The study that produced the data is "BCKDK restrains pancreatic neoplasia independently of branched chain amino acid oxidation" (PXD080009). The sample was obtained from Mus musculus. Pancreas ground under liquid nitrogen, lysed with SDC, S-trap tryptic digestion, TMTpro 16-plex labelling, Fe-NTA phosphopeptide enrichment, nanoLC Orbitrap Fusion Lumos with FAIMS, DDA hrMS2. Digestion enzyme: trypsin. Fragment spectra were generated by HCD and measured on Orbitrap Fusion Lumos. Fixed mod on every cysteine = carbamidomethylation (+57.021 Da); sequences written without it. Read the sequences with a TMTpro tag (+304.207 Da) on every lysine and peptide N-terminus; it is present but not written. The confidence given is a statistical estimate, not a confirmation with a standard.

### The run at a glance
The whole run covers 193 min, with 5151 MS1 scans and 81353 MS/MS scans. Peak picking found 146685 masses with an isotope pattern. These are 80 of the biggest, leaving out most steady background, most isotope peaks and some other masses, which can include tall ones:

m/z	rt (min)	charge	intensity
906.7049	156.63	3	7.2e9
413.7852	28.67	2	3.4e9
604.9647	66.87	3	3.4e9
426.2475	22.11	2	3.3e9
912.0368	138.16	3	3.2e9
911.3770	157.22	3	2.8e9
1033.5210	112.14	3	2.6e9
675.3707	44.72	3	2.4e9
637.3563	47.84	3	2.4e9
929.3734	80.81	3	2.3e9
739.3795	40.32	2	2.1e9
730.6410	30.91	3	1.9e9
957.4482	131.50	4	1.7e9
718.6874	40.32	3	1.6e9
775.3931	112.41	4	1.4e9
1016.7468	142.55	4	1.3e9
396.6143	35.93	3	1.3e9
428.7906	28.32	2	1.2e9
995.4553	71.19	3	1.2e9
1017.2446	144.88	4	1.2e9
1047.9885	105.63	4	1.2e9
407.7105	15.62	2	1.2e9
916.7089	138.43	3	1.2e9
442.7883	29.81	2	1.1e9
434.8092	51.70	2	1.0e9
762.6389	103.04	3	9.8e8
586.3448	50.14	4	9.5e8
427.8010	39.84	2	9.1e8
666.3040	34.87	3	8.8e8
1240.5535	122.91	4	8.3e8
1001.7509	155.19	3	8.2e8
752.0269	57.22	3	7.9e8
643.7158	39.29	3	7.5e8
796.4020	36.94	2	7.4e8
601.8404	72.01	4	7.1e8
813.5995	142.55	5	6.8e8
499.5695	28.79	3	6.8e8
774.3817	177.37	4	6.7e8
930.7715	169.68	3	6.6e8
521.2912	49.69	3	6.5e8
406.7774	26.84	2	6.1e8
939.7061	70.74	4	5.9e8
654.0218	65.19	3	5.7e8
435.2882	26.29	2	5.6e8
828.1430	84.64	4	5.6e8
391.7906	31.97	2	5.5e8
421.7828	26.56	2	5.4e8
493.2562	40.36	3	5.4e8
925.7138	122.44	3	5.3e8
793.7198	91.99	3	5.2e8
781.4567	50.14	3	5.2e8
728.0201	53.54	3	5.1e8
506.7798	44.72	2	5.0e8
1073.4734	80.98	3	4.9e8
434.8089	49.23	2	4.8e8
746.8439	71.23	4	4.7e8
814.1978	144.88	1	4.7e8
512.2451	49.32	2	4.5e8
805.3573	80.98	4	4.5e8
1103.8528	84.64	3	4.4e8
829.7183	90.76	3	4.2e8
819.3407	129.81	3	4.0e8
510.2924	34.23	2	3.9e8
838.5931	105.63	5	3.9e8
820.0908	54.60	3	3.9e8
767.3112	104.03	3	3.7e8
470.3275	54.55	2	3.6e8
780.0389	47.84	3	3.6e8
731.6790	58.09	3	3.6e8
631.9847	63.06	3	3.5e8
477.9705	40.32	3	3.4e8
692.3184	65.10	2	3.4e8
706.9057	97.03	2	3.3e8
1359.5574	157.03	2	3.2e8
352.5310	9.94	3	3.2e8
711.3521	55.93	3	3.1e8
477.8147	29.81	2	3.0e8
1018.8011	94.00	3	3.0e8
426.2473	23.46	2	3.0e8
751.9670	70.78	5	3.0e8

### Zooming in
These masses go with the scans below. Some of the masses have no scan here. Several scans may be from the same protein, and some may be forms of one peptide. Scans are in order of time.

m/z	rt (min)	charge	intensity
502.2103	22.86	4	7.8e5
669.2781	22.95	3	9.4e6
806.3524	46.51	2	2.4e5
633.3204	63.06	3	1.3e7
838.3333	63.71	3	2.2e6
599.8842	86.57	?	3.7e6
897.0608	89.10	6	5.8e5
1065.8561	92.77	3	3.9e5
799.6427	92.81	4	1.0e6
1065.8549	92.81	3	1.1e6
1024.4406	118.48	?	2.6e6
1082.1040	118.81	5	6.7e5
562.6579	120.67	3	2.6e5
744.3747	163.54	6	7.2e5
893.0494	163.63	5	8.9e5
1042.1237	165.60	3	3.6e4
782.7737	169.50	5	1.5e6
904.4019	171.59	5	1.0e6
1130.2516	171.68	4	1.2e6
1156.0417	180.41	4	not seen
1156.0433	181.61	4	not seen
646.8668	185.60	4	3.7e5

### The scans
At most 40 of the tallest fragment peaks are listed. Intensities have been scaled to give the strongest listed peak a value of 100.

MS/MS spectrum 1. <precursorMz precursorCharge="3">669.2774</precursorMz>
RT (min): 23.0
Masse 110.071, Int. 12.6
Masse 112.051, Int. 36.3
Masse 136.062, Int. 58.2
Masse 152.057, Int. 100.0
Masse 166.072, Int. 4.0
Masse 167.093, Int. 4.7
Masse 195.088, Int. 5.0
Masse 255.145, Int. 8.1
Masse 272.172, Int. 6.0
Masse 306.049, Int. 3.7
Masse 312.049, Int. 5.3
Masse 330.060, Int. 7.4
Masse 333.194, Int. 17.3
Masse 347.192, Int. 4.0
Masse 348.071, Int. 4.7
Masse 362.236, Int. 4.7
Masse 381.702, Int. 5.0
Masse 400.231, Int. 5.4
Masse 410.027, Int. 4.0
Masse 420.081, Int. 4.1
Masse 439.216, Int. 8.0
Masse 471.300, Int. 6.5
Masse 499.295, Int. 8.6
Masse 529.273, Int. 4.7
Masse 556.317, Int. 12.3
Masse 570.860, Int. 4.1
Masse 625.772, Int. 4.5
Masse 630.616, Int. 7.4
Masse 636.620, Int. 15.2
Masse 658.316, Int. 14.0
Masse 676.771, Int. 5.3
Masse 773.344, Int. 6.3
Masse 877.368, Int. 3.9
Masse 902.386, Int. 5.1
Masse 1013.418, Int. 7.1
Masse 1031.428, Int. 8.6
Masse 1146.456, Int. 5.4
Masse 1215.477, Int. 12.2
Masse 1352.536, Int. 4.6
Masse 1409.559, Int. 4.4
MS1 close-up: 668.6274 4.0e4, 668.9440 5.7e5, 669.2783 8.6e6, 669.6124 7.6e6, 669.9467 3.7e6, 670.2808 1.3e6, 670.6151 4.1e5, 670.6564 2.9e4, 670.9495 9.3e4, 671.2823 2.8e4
Ion assignments: 636.620 parent-H3PO4+++, 658.316 y5, 110.071 immonium H, 556.317 b3, 1215.477 b8-H2O, 499.295 b2, 1031.428 y8, 255.145 y2-NH3, 439.216 b6-H3PO4++, 1013.418 y8-H2O, 471.300 a2, 773.344 y6, 272.172 y2, 400.231 y3, 1146.456 y9, 676.771 y11-H3PO4++, 902.386 y7, 381.702 b5-H3PO4++, 529.273 y4, 362.236 b1, 1352.536 y11-H3PO4, 625.772 b9-H3PO4++, 1409.559 y12-H3PO4, 347.192 b4++
Proposed peptide: GHGHS(ph)DEEDEEQPR
ID confidence: 0.99
From: DDB1- and CUL4-associated factor 8 (Dcaf8, Q8N7N5)

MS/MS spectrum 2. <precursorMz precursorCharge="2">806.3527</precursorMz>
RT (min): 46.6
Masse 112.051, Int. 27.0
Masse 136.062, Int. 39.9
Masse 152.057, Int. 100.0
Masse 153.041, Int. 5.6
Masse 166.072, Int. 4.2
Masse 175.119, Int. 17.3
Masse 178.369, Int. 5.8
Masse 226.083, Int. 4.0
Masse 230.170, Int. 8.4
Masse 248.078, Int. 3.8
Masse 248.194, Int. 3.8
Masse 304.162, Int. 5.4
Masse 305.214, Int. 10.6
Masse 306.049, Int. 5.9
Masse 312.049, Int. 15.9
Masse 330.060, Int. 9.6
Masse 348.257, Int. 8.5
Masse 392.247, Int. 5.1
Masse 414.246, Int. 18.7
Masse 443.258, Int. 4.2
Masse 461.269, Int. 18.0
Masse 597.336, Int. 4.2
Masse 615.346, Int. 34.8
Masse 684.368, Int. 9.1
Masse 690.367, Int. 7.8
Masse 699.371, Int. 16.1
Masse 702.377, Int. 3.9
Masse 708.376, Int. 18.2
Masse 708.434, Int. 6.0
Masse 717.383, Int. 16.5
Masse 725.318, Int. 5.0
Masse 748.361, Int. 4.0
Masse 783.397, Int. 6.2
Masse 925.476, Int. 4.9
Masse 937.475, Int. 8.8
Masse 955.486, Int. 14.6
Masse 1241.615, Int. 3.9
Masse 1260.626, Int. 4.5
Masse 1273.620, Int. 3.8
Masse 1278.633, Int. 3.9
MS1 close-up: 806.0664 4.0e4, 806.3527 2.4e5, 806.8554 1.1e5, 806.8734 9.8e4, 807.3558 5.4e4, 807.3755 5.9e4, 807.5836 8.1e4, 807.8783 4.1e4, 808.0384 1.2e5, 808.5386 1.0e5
Ion assignments: 615.346 y5, 461.269 b2-H3PO4, 175.119 y1, 955.486 y9-H3PO4, 305.214 intact tag, 684.368 y6-H2O, 304.162 y2, 392.247 b1, 725.318 b4-H3PO4, 597.336 y5-H2O, 702.377 y6
Proposed peptide: SS(ph)PS(ph)SSPTLER
ID confidence: 0.50
Not ruled out: SS(ph)PSSS(ph)PTLER (prob. 0.40); SS(ph)PSS(ph)SPTLER (prob. 0.10)
From: Protocadherin 18 (Pcdh18, Q8VHR0)

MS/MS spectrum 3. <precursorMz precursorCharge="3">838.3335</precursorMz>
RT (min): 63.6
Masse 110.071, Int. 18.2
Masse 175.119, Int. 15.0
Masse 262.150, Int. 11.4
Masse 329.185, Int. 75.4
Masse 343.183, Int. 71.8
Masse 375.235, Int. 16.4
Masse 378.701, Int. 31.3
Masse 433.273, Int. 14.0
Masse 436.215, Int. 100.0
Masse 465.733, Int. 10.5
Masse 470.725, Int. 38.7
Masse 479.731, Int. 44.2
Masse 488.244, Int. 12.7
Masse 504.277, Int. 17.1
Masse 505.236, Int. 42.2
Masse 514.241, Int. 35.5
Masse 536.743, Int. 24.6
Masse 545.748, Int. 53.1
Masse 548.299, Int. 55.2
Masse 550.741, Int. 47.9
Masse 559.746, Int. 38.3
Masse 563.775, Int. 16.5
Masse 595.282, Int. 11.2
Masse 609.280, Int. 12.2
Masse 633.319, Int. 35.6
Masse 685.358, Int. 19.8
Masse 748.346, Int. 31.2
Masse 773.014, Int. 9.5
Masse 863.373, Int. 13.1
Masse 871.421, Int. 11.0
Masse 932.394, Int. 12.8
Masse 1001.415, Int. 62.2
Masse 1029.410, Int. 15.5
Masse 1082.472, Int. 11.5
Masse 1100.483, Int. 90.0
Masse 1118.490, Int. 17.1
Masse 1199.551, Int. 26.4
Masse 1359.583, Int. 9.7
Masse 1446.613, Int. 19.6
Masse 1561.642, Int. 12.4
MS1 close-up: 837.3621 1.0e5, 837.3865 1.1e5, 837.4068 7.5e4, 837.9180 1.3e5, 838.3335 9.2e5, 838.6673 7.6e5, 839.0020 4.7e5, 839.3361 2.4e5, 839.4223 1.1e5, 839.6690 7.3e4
Ion assignments: 436.215 b5++, 1100.483 b7-H2O, 343.183 b3++, 548.299 b2, 550.741 b7-H2O++, 479.731 b6++, 470.725 b6-H2O++, 559.746 b7++, 633.319 y5, 378.701 b4++, 748.346 y6, 1199.551 b8-H2O, 685.358 b3, 110.071 immonium H, 1118.490 b7, 504.277 y4, 375.235 y3, 175.119 y1, 433.273 b1, 863.373 y7, 932.394 y8-H3PO4, 609.280 b8++, 262.150 y2, 871.421 b5
Proposed peptide: QDHADSCVVS(ph)S(ph)DDEELSR
ID confidence: 0.90
Not ruled out: QDHADS(ph)CVVSS(ph)DDEELSR (prob. 0.05)
From: E3 ubiquitin-protein ligase RNF4 (Rnf4, Q9QZS2)

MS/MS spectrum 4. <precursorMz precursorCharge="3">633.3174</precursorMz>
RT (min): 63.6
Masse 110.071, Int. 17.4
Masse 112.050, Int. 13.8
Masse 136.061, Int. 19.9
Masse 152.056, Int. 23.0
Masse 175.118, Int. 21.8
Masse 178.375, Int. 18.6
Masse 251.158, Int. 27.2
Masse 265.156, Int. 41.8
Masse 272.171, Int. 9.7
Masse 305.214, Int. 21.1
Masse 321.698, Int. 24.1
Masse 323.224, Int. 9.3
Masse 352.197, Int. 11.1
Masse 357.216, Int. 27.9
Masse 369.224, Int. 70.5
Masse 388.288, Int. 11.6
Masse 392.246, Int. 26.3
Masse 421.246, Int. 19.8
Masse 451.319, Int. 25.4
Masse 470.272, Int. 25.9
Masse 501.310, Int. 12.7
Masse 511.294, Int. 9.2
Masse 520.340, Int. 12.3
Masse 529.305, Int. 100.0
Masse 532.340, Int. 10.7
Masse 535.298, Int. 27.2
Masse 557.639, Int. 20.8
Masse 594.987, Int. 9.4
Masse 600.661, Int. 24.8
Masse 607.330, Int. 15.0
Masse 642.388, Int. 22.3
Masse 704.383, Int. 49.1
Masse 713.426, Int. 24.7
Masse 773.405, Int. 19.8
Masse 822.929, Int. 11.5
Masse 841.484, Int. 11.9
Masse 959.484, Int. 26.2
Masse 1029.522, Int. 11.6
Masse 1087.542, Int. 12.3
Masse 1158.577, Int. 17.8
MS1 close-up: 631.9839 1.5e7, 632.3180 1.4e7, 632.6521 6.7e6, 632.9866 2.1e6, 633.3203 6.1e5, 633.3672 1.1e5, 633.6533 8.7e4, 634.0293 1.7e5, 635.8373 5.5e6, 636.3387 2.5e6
Ion assignments: 529.305 b2, 369.224 y3, 704.383 y6, 265.156 b2++, 357.216 b4++, 392.246 b1, 959.484 y8-H3PO4, 470.272 y4, 600.661 parent-H3PO4+++, 713.426 b4, 321.698 b3++, 642.388 b3, 175.118 y1, 305.214 intact tag, 773.405 y7-H3PO4, 421.246 b5++, 1158.577 y10-H3PO4, 110.071 immonium H, 607.330 y5, 501.310 a2, 1087.542 y9-H3PO4, 841.484 b5, 352.197 y3-NH3, 272.171 y2, 511.294 b2-H2O
Proposed peptide: SHIAQWS(ph)PHTPPR
ID confidence: 0.99
From: Interleukin-6 receptor subunit beta (Il6st, Q00560)

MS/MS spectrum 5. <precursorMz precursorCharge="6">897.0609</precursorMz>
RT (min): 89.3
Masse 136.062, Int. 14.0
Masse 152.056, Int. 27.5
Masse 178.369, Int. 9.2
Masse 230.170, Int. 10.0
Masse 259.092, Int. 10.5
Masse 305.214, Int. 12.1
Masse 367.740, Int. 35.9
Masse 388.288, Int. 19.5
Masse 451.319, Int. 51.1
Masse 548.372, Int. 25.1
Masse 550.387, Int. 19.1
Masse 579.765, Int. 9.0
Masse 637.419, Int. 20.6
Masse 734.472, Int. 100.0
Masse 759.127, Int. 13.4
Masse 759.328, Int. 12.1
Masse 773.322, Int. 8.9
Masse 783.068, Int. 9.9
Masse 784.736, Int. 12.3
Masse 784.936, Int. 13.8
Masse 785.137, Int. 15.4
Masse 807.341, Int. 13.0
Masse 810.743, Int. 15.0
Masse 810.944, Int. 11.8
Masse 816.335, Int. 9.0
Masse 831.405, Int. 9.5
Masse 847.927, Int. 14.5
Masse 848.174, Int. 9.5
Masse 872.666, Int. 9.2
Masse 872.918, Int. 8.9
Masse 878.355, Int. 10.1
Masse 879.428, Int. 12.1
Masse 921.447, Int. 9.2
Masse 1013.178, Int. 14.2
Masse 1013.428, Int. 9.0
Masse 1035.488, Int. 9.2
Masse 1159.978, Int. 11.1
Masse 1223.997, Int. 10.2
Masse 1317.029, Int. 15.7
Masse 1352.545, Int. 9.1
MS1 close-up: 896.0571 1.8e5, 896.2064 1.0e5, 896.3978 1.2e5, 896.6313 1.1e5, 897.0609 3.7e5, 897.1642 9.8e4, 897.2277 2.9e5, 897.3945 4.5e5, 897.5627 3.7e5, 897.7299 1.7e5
Ion assignments: 734.472 y4, 451.319 y1, 367.740 y4++, 637.419 y3, 550.387 y2, 1317.029 b19++, 305.214 intact tag, 259.092 internal EE, 1223.997 b17++, 878.355 b19+++, 1352.545 b20++, 816.335 b17+++, 579.765 b7++, 773.322 b10++
Proposed peptide: AHEEEEEEEEENRDEEEGEATT(ph)EEDDKEEAVAS(ph)APSVK
ID confidence: 0.25
Not ruled out: AHEEEEEEEEENRDEEEGEAT(ph)TEEDDKEEAVAS(ph)APSVK (prob. 0.25); AHEEEEEEEEENRDEEEGEAT(ph)T(ph)EEDDKEEAVASAPSVK (prob. 0.10)
From: Isoform 1 of Protein scribble homolog (Scrib, Q80U72-1) (or a close relative), if the peptide is right

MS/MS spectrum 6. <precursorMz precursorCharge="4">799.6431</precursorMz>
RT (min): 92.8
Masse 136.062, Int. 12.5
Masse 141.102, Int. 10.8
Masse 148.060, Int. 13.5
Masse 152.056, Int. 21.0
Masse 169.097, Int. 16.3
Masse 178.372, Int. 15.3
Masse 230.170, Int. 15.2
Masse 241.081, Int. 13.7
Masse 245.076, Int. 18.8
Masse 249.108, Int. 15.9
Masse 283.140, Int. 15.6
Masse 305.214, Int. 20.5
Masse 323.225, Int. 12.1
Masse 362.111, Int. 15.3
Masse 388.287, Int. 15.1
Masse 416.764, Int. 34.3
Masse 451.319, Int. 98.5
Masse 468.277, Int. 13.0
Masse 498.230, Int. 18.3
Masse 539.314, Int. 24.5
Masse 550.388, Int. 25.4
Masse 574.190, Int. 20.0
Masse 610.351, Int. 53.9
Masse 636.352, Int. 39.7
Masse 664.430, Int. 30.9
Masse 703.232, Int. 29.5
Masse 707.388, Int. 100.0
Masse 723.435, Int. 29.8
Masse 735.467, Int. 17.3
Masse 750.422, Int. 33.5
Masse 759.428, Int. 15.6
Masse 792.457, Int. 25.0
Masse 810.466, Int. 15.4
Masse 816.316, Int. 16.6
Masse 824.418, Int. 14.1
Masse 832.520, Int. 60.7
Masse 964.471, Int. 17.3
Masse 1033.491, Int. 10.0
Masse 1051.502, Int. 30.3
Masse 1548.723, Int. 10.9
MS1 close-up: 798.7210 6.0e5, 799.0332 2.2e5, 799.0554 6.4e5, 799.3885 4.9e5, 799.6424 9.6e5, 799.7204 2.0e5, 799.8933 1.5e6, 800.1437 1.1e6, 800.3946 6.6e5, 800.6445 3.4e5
Ion assignments: 707.388 b4, 451.319 y1, 832.520 y5, 636.352 b3, 416.764 y5++, 664.430 y3, 1051.502 b7, 703.232 internal PPS(ph)PDE, 550.388 y2, 305.214 intact tag, 574.190 internal PPS(ph)PD, 245.076 internal DE, 498.230 internal PGSQQ, 735.467 y4, 964.471 b6, 169.097 internal AP, 283.140 internal PAN, 362.111 internal PPS(ph), 824.418 y12++, 1548.723 b12, 141.102 internal AP-CO, 1033.491 b7-H2O
Proposed peptide: TTEAPCSPGSQQPPS(ph)PDELPANVK
ID confidence: 0.90
From: Isoform 1 of Protein scribble homolog (Scrib, Q80U72-1)

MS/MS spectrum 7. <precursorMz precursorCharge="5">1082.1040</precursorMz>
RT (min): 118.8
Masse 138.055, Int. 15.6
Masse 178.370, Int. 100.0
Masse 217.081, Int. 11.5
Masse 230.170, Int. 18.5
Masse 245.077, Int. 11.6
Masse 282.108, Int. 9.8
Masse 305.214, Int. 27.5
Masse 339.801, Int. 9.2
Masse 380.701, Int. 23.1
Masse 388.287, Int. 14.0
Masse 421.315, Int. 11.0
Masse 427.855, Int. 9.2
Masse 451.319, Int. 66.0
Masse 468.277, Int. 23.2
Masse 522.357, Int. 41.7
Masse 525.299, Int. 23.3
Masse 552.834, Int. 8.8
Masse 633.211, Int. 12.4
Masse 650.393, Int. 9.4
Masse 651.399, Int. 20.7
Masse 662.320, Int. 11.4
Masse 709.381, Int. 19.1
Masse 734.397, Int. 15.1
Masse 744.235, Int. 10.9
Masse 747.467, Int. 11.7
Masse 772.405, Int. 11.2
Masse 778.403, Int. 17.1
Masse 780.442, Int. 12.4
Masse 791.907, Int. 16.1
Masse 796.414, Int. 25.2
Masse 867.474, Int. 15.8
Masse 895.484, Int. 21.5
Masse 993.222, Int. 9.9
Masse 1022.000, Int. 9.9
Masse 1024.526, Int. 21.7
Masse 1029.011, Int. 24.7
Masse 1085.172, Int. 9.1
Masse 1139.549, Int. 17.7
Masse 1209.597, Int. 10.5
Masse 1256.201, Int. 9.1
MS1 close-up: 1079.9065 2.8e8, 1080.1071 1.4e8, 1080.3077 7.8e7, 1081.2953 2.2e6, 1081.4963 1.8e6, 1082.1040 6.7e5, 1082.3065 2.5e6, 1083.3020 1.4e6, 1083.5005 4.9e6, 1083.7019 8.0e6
Ion assignments: nothing assigned
Proposed peptide: no peptide assigned

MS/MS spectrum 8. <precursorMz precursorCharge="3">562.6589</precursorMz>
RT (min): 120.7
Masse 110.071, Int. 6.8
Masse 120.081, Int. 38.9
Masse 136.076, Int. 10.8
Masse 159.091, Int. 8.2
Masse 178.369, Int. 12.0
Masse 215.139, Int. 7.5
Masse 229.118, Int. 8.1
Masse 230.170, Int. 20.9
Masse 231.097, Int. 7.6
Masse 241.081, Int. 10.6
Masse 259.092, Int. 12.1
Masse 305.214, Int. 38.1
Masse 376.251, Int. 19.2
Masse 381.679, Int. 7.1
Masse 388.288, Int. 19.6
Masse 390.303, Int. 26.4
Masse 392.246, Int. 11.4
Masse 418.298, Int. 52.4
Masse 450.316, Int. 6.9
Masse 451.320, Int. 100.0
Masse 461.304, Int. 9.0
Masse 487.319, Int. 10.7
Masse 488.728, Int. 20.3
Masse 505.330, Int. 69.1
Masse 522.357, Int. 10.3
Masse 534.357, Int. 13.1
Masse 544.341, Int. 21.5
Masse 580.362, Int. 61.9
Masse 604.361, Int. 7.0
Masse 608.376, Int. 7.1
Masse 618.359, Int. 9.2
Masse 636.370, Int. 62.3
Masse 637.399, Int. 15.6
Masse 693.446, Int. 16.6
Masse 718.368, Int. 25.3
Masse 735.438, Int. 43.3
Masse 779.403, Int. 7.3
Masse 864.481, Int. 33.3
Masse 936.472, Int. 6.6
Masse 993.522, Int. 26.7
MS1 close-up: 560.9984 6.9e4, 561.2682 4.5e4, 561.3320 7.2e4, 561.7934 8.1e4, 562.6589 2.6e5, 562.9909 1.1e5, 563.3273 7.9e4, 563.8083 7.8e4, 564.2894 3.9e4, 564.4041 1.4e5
Ion assignments: 451.320 y1, 505.330 b2, 636.370 b3, 580.362 y2, 418.298 b1, 735.438 b4, 305.214 intact tag, 864.481 b5, 993.522 b6, 390.303 a1, 693.446 y3, 259.092 internal EE, 487.319 b2-H2O, 241.081 internal EE-H2O, 618.359 b3-H2O, 229.118 internal VE, 231.097 internal EE-CO, 608.376 a3
Proposed peptide: ISMVEELEK
ID confidence: 0.99
From: Lysine--tRNA ligase (Kars1, Q99MN1)

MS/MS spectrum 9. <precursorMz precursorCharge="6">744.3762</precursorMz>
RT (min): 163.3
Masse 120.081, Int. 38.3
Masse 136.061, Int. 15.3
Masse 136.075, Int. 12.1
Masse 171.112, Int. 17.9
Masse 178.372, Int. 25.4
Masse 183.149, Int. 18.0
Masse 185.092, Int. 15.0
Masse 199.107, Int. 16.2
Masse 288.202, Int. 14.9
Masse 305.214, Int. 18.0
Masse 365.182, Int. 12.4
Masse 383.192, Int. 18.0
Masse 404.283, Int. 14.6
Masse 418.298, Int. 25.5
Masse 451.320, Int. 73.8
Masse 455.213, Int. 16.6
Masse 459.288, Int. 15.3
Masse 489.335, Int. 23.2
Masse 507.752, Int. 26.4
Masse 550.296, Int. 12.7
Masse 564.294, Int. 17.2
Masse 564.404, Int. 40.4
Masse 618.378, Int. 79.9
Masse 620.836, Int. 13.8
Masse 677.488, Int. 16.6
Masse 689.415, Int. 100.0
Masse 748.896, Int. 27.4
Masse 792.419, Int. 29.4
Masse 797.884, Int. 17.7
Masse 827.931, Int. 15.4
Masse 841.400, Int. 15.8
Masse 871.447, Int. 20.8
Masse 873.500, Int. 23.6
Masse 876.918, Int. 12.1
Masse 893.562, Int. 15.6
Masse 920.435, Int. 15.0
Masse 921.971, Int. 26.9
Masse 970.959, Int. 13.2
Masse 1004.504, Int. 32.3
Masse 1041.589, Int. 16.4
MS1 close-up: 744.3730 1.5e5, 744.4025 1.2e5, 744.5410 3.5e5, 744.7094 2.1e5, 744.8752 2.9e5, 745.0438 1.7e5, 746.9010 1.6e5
Ion assignments: 689.415 b4, 618.378 b3, 120.081 immonium F, 1004.504 y8, 792.419 y6, 748.896 y13-H3PO4++, 921.971 y17-H3PO4++, 418.298 b1, 873.500 b6, 489.335 b2, 871.447 y16-H3PO4++, 305.214 intact tag, 383.192 internal PTPS, 171.112 internal GL, 797.884 y13++, 455.213 internal PLED, 1041.589 b8, 199.107 internal PT, 841.400 y14++, 827.931 y15-H3PO4++, 920.435 y16++, 185.092 internal PS, 288.202 y2, 970.959 y17++, 876.918 y15++
Proposed peptide: LAEAPSPAPTPSPTPLEDFGLQTSASPGRLS(ph)PDFVEELR
ID confidence: 0.90
From: Isoform 1 of Protein scribble homolog (Scrib, Q80U72-1) (or a close relative)

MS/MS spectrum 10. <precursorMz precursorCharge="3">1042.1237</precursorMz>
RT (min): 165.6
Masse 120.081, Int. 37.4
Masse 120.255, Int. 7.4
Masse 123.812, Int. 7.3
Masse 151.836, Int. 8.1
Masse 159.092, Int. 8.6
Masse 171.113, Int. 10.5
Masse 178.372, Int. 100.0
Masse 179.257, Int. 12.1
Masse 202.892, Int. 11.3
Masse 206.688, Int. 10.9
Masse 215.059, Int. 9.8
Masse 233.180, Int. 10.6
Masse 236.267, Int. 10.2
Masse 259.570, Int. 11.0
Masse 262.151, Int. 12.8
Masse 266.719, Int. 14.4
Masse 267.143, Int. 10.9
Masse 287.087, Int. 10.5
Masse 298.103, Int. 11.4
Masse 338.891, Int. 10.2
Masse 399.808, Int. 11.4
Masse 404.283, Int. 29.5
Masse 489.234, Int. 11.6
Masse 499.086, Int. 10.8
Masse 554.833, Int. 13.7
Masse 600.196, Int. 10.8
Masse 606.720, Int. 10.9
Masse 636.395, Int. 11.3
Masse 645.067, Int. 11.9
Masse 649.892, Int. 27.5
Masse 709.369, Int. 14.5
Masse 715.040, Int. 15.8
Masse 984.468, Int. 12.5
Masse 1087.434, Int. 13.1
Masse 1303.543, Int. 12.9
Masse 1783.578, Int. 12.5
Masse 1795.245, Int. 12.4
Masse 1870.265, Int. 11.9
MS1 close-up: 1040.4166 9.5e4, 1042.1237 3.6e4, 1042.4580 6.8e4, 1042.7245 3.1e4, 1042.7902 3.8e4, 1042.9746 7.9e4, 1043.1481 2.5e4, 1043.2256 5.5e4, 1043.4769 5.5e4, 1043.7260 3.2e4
Ion assignments: nothing assigned
Proposed peptide: no reliable match

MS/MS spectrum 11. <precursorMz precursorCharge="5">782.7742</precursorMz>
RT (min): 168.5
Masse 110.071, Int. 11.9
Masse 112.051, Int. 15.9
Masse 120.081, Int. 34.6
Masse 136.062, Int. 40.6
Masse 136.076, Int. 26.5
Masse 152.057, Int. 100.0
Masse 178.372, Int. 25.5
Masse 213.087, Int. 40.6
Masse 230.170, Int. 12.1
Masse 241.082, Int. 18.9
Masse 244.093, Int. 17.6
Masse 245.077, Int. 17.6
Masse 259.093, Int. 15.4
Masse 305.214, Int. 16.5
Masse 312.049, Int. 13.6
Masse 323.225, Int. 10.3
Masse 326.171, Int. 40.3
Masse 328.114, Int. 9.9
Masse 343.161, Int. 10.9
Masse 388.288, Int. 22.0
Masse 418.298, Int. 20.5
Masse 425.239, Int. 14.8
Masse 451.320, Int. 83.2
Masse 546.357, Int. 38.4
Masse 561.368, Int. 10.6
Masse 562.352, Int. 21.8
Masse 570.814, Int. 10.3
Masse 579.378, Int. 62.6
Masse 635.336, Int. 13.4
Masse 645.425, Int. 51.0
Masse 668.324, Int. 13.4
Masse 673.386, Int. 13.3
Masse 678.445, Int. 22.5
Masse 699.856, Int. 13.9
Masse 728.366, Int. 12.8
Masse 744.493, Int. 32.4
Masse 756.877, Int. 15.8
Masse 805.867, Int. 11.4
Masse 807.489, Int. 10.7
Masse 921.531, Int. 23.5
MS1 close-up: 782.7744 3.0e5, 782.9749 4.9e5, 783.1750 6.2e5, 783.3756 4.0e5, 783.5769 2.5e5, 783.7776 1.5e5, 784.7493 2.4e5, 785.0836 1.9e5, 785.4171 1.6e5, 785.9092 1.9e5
Ion assignments: 451.320 y1, 579.378 y2, 645.425 b3, 326.171 internal PDI, 546.357 b2, 744.493 b4, 921.531 y5, 678.445 y3, 562.352 y2-NH3, 418.298 b1, 244.093 internal EGG, 305.214 intact tag, 425.239 internal LVPD, 668.324 internal PDIVNE, 673.386 y9++, 343.161 internal VNE, 807.489 y4, 561.368 y2-H2O
Proposed peptide: LQVVS(ph)ES(ph)EEEGGADEEEALVPDIVNEVQK
ID confidence: 0.90
From: U3 small nucleolar RNA-associated protein 14 homolog A (Utp14a, Q640M1)

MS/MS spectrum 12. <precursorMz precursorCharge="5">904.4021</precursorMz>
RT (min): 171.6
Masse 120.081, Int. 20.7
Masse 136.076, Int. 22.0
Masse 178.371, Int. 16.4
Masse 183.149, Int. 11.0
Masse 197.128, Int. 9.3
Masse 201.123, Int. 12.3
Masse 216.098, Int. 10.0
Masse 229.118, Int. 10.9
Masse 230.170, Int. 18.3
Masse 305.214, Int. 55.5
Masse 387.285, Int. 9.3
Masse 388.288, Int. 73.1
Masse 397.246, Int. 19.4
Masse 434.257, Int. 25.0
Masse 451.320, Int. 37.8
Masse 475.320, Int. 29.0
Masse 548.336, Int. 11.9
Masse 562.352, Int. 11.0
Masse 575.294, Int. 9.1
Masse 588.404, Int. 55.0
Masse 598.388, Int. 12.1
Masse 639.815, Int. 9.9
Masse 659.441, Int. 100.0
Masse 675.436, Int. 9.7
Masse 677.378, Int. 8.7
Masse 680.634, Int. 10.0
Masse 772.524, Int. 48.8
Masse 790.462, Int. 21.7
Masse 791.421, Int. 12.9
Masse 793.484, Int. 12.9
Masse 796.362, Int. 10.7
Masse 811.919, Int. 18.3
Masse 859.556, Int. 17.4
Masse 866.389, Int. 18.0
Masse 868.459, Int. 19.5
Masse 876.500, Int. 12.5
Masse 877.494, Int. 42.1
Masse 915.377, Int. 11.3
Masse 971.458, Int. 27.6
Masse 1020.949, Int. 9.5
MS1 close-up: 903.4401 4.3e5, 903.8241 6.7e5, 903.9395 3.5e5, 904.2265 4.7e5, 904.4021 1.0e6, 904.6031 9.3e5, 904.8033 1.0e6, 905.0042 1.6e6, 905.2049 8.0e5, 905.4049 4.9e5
Ion assignments: 659.441 b4, 305.214 intact tag, 588.404 b3, 772.524 b5, 451.320 y1, 475.320 b2, 136.076 immonium Y, 397.246 y4++, 859.556 b6, 793.484 y4, 201.123 internal LS, 229.118 internal DL, 216.098 internal SQ, 639.815 y9-H3PO4++, 575.294 y8-H3PO4++
Proposed peptide: GLLALSQQDDLMDLTSNYPLS(ph)AS(ph)EDEGDS(ph)DGERK
ID confidence: 0.15
Not ruled out: GLLALSQQDDLMDLTS(ph)NYPLSAS(ph)EDEGDS(ph)DGERK (prob. 0.15); GLLALSQQDDLMDLTS(ph)NYPLS(ph)ASEDEGDS(ph)DGERK (prob. 0.15); GLLALSQQDDLMDLT(ph)SNYPLSAS(ph)EDEGDS(ph)DGERK (prob. 0.05)
From: U3 small nucleolar RNA-associated protein 14 homolog A (Utp14a, Q640M1), if the peptide is right

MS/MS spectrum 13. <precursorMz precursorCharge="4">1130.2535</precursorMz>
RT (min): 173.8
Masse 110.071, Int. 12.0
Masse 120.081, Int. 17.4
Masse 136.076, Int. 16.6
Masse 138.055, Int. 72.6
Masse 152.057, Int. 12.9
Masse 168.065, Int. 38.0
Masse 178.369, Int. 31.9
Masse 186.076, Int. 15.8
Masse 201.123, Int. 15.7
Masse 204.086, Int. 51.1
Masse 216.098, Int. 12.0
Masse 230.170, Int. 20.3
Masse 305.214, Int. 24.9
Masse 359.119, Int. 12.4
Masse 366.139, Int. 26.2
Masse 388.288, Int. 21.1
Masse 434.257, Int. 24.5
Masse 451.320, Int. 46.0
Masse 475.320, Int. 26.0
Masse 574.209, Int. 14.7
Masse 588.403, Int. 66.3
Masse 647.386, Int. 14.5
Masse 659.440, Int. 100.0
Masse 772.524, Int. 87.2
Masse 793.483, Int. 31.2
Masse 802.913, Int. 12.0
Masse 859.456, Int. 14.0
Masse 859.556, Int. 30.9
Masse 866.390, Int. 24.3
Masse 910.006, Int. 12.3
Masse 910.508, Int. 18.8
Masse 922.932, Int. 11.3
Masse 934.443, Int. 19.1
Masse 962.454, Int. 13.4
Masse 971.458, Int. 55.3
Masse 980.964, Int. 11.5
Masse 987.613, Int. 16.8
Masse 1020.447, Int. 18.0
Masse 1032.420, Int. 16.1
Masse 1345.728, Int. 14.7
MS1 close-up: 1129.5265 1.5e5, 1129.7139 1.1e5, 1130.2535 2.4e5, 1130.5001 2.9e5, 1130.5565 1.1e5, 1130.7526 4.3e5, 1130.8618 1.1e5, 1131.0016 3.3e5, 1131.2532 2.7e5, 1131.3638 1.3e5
Ion assignments: 659.440 b4, 772.524 b5, 588.403 b3, 451.320 y1, 793.483 y4, 859.556 b6, 475.320 b2, 305.214 intact tag, 987.613 b7, 136.076 immonium Y, 1345.728 b10, 359.119 internal QDD
Proposed peptide: GLLALSQQDDLMDLTSNYPLS(ph)AS(ph)EDEGDS(ph)DGERK
ID confidence: 0.15
Not ruled out: GLLALSQQDDLMDLTS(ph)NYPLSAS(ph)EDEGDS(ph)DGERK (prob. 0.15); GLLALSQQDDLMDLTS(ph)NYPLS(ph)ASEDEGDS(ph)DGERK (prob. 0.10); GLLALSQQDDLMDLT(ph)SNYPLSAS(ph)EDEGDS(ph)DGERK (prob. 0.05)
From: U3 small nucleolar RNA-associated protein 14 homolog A (Utp14a, Q640M1), if the peptide is right

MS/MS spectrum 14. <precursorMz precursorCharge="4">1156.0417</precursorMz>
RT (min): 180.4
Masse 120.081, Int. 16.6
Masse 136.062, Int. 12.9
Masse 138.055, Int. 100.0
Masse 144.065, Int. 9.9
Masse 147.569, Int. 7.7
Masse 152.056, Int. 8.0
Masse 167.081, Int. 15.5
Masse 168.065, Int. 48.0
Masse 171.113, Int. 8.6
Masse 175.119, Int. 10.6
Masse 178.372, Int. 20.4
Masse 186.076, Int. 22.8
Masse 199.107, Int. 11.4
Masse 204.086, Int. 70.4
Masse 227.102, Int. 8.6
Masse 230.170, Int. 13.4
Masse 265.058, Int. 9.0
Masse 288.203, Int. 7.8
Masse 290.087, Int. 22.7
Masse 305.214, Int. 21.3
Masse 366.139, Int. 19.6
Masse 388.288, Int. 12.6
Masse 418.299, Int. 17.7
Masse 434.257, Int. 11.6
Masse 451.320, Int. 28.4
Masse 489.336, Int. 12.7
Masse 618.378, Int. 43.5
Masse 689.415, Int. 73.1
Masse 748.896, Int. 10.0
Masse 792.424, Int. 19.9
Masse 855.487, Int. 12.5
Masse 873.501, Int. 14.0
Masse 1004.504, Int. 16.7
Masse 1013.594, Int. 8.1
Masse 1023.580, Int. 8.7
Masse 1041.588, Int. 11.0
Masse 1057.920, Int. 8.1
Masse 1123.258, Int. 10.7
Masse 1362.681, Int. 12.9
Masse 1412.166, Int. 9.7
Ion assignments: 689.415 b4, 618.378 b3, 305.214 intact tag, 792.424 y6, 418.299 b1, 1004.504 y8, 120.081 immonium F, 873.501 b6, 489.336 b2, 855.487 b6-H2O, 1041.588 b8, 175.119 y1, 748.896 y13-H3PO4++, 1023.580 b8-H2O, 1013.594 a8, 288.203 y2
Proposed peptide: LAEAPSPAPTPS(ph)PTPLEDFGLQTSAS(ph)PGRLS(ph)PDFVEELR
ID confidence: 0.20
Not ruled out: LAEAPSPAPT(ph)PSPTPLEDFGLQTSAS(ph)PGRLS(ph)PDFVEELR (prob. 0.15); LAEAPSPAPT(ph)PS(ph)PTPLEDFGLQTSASPGRLS(ph)PDFVEELR (prob. 0.10); LAEAPSPAPTPSPT(ph)PLEDFGLQTSAS(ph)PGRLS(ph)PDFVEELR (prob. 0.10)
From: Isoform 1 of Protein scribble homolog (Scrib, Q80U72-1) (or a close relative), if the peptide is right

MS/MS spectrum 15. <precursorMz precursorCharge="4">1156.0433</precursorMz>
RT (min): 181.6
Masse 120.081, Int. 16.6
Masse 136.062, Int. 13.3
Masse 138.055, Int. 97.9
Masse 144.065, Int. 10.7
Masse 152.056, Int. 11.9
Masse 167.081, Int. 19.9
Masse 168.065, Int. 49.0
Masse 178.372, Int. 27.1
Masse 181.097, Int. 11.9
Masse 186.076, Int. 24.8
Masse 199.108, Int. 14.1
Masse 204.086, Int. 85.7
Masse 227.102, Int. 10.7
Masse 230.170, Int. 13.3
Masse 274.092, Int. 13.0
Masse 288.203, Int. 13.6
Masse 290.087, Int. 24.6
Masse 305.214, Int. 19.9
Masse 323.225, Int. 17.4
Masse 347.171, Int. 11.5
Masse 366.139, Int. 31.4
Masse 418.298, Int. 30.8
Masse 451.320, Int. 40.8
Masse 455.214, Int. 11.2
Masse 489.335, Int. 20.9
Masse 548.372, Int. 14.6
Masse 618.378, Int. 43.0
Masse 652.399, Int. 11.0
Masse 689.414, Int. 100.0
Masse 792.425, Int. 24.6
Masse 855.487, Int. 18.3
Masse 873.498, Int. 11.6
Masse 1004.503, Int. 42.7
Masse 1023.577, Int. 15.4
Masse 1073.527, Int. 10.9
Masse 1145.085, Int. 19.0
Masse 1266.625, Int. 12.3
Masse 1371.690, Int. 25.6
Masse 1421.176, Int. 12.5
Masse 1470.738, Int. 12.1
Ion assignments: 689.414 b4, 618.378 b3, 1004.503 y8, 418.298 b1, 1371.690 y25-H3PO4++, 792.425 y6, 489.335 b2, 305.214 intact tag, 855.487 b6-H3PO4, 120.081 immonium F, 1023.577 b8-H3PO4, 288.203 y2, 1266.625 y23-H3PO4++, 1470.738 y27-H3PO4++, 455.214 internal PLED, 1073.527 y9-H3PO4
Proposed peptide: LAEAPS(ph)PAPTPS(ph)PTPLEDFGLQTSASPGRLS(ph)PDFVEELR
ID confidence: 0.35
Not ruled out: LAEAPS(ph)PAPT(ph)PSPTPLEDFGLQTSASPGRLS(ph)PDFVEELR (prob. 0.15); LAEAPSPAPT(ph)PS(ph)PTPLEDFGLQTSASPGRLS(ph)PDFVEELR (prob. 0.10); LAEAPS(ph)PAPTPSPT(ph)PLEDFGLQTSASPGRLS(ph)PDFVEELR (prob. 0.05)
From: Isoform 1 of Protein scribble homolog (Scrib, Q80U72-1) (or a close relative), if the peptide is right

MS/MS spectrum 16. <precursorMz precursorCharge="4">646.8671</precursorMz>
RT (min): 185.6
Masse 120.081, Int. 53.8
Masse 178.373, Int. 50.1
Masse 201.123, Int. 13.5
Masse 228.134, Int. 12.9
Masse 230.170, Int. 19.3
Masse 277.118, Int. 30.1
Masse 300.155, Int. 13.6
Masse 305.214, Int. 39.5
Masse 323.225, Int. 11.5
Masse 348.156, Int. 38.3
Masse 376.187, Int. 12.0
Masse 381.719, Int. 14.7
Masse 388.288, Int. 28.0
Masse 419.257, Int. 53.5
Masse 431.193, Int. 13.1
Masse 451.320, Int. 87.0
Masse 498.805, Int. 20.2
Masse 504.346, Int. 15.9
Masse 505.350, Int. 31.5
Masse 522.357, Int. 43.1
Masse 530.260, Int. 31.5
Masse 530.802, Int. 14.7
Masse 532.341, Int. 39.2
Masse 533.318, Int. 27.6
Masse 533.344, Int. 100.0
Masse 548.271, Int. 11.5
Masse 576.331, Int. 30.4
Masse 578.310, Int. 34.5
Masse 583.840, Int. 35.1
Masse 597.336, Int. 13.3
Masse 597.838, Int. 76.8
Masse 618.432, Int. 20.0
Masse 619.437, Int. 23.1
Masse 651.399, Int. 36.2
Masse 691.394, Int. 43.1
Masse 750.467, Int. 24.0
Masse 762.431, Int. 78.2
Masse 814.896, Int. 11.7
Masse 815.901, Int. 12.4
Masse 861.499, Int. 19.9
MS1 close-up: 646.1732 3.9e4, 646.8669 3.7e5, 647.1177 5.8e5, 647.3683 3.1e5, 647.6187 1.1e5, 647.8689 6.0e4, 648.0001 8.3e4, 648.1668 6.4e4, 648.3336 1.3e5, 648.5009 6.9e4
Ion assignments: 451.320 y1, 762.431 b5, 120.081 immonium F, 522.357 y2, 691.394 b4, 305.214 intact tag, 651.399 y3, 578.310 b3, 576.331 y8-NH3++, 750.467 y4, 861.499 b6, 504.346 y2-H2O, 300.155 internal GEL
Proposed peptide: SGELAVQALDQFATVVEAK
ID confidence: 0.90
From: Very long-chain specific acyl-CoA dehydrogenase, mitochondrial (Acadvl, P50544)

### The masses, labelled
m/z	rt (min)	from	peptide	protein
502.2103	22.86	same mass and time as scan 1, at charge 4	GHGHS(ph)DEEDEEQPR	Dcaf8
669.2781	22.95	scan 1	GHGHS(ph)DEEDEEQPR	Dcaf8
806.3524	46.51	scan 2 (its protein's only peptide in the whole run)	SS(ph)PS(ph)SSPTLER (site uncertain)	Pcdh18 (rests on one peptide)
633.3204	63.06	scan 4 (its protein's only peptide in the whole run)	SHIAQWS(ph)PHTPPR	Il6st (rests on one peptide)
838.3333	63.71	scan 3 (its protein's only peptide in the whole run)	QDHADSCVVS(ph)S(ph)DDEELSR (site uncertain)	Rnf4 (rests on one peptide)
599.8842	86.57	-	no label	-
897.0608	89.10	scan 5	AHEEEEEEEEENRDEEEGEATT(ph)EEDDKEEAVAS(ph)APSVK (only a guess)	Scrib (or a close relative), if the peptide is right
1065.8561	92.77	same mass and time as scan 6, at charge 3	TTEAPCSPGSQQPPS(ph)PDELPANVK	Scrib
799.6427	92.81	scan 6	TTEAPCSPGSQQPPS(ph)PDELPANVK	Scrib
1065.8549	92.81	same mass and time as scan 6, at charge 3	TTEAPCSPGSQQPPS(ph)PDELPANVK	Scrib
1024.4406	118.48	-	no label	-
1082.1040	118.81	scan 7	no label	-
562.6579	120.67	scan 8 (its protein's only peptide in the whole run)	ISMVEELEK	Kars1 (rests on one peptide)
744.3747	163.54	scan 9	LAEAPSPAPTPSPTPLEDFGLQTSASPGRLS(ph)PDFVEELR	Scrib (or a close relative)
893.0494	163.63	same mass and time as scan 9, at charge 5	LAEAPSPAPTPSPTPLEDFGLQTSASPGRLS(ph)PDFVEELR	Scrib (or a close relative)
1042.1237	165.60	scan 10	no label	-
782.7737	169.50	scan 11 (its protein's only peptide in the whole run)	LQVVS(ph)ES(ph)EEEGGADEEEALVPDIVNEVQK	Utp14a (rests on one peptide)
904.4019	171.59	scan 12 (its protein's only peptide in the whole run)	GLLALSQQDDLMDLTSNYPLS(ph)AS(ph)EDEGDS(ph)DGERK (only a guess)	Utp14a, if the peptide is right (rests on one peptide)
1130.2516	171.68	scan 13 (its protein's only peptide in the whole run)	GLLALSQQDDLMDLTSNYPLS(ph)AS(ph)EDEGDS(ph)DGERK (only a guess)	Utp14a, if the peptide is right (rests on one peptide)
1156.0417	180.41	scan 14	LAEAPSPAPTPS(ph)PTPLEDFGLQTSAS(ph)PGRLS(ph)PDFVEELR (only a guess)	Scrib (or a close relative), if the peptide is right
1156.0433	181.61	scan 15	LAEAPS(ph)PAPTPS(ph)PTPLEDFGLQTSASPGRLS(ph)PDFVEELR (only a guess)	Scrib (or a close relative), if the peptide is right
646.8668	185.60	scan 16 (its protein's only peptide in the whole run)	SGELAVQALDQFATVVEAK	Acadvl (rests on one peptide)

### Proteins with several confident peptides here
- Scans 6 and 9: 2 peptides of Isoform 1 of Protein scribble homolog (Scrib, Q80U72-1). These scans cover residues 1278-1301 and 1518-1556 of its 1612 residues. 1 of the peptides could also come from a close relative. Scans 5, 14 and 15 may belong here too.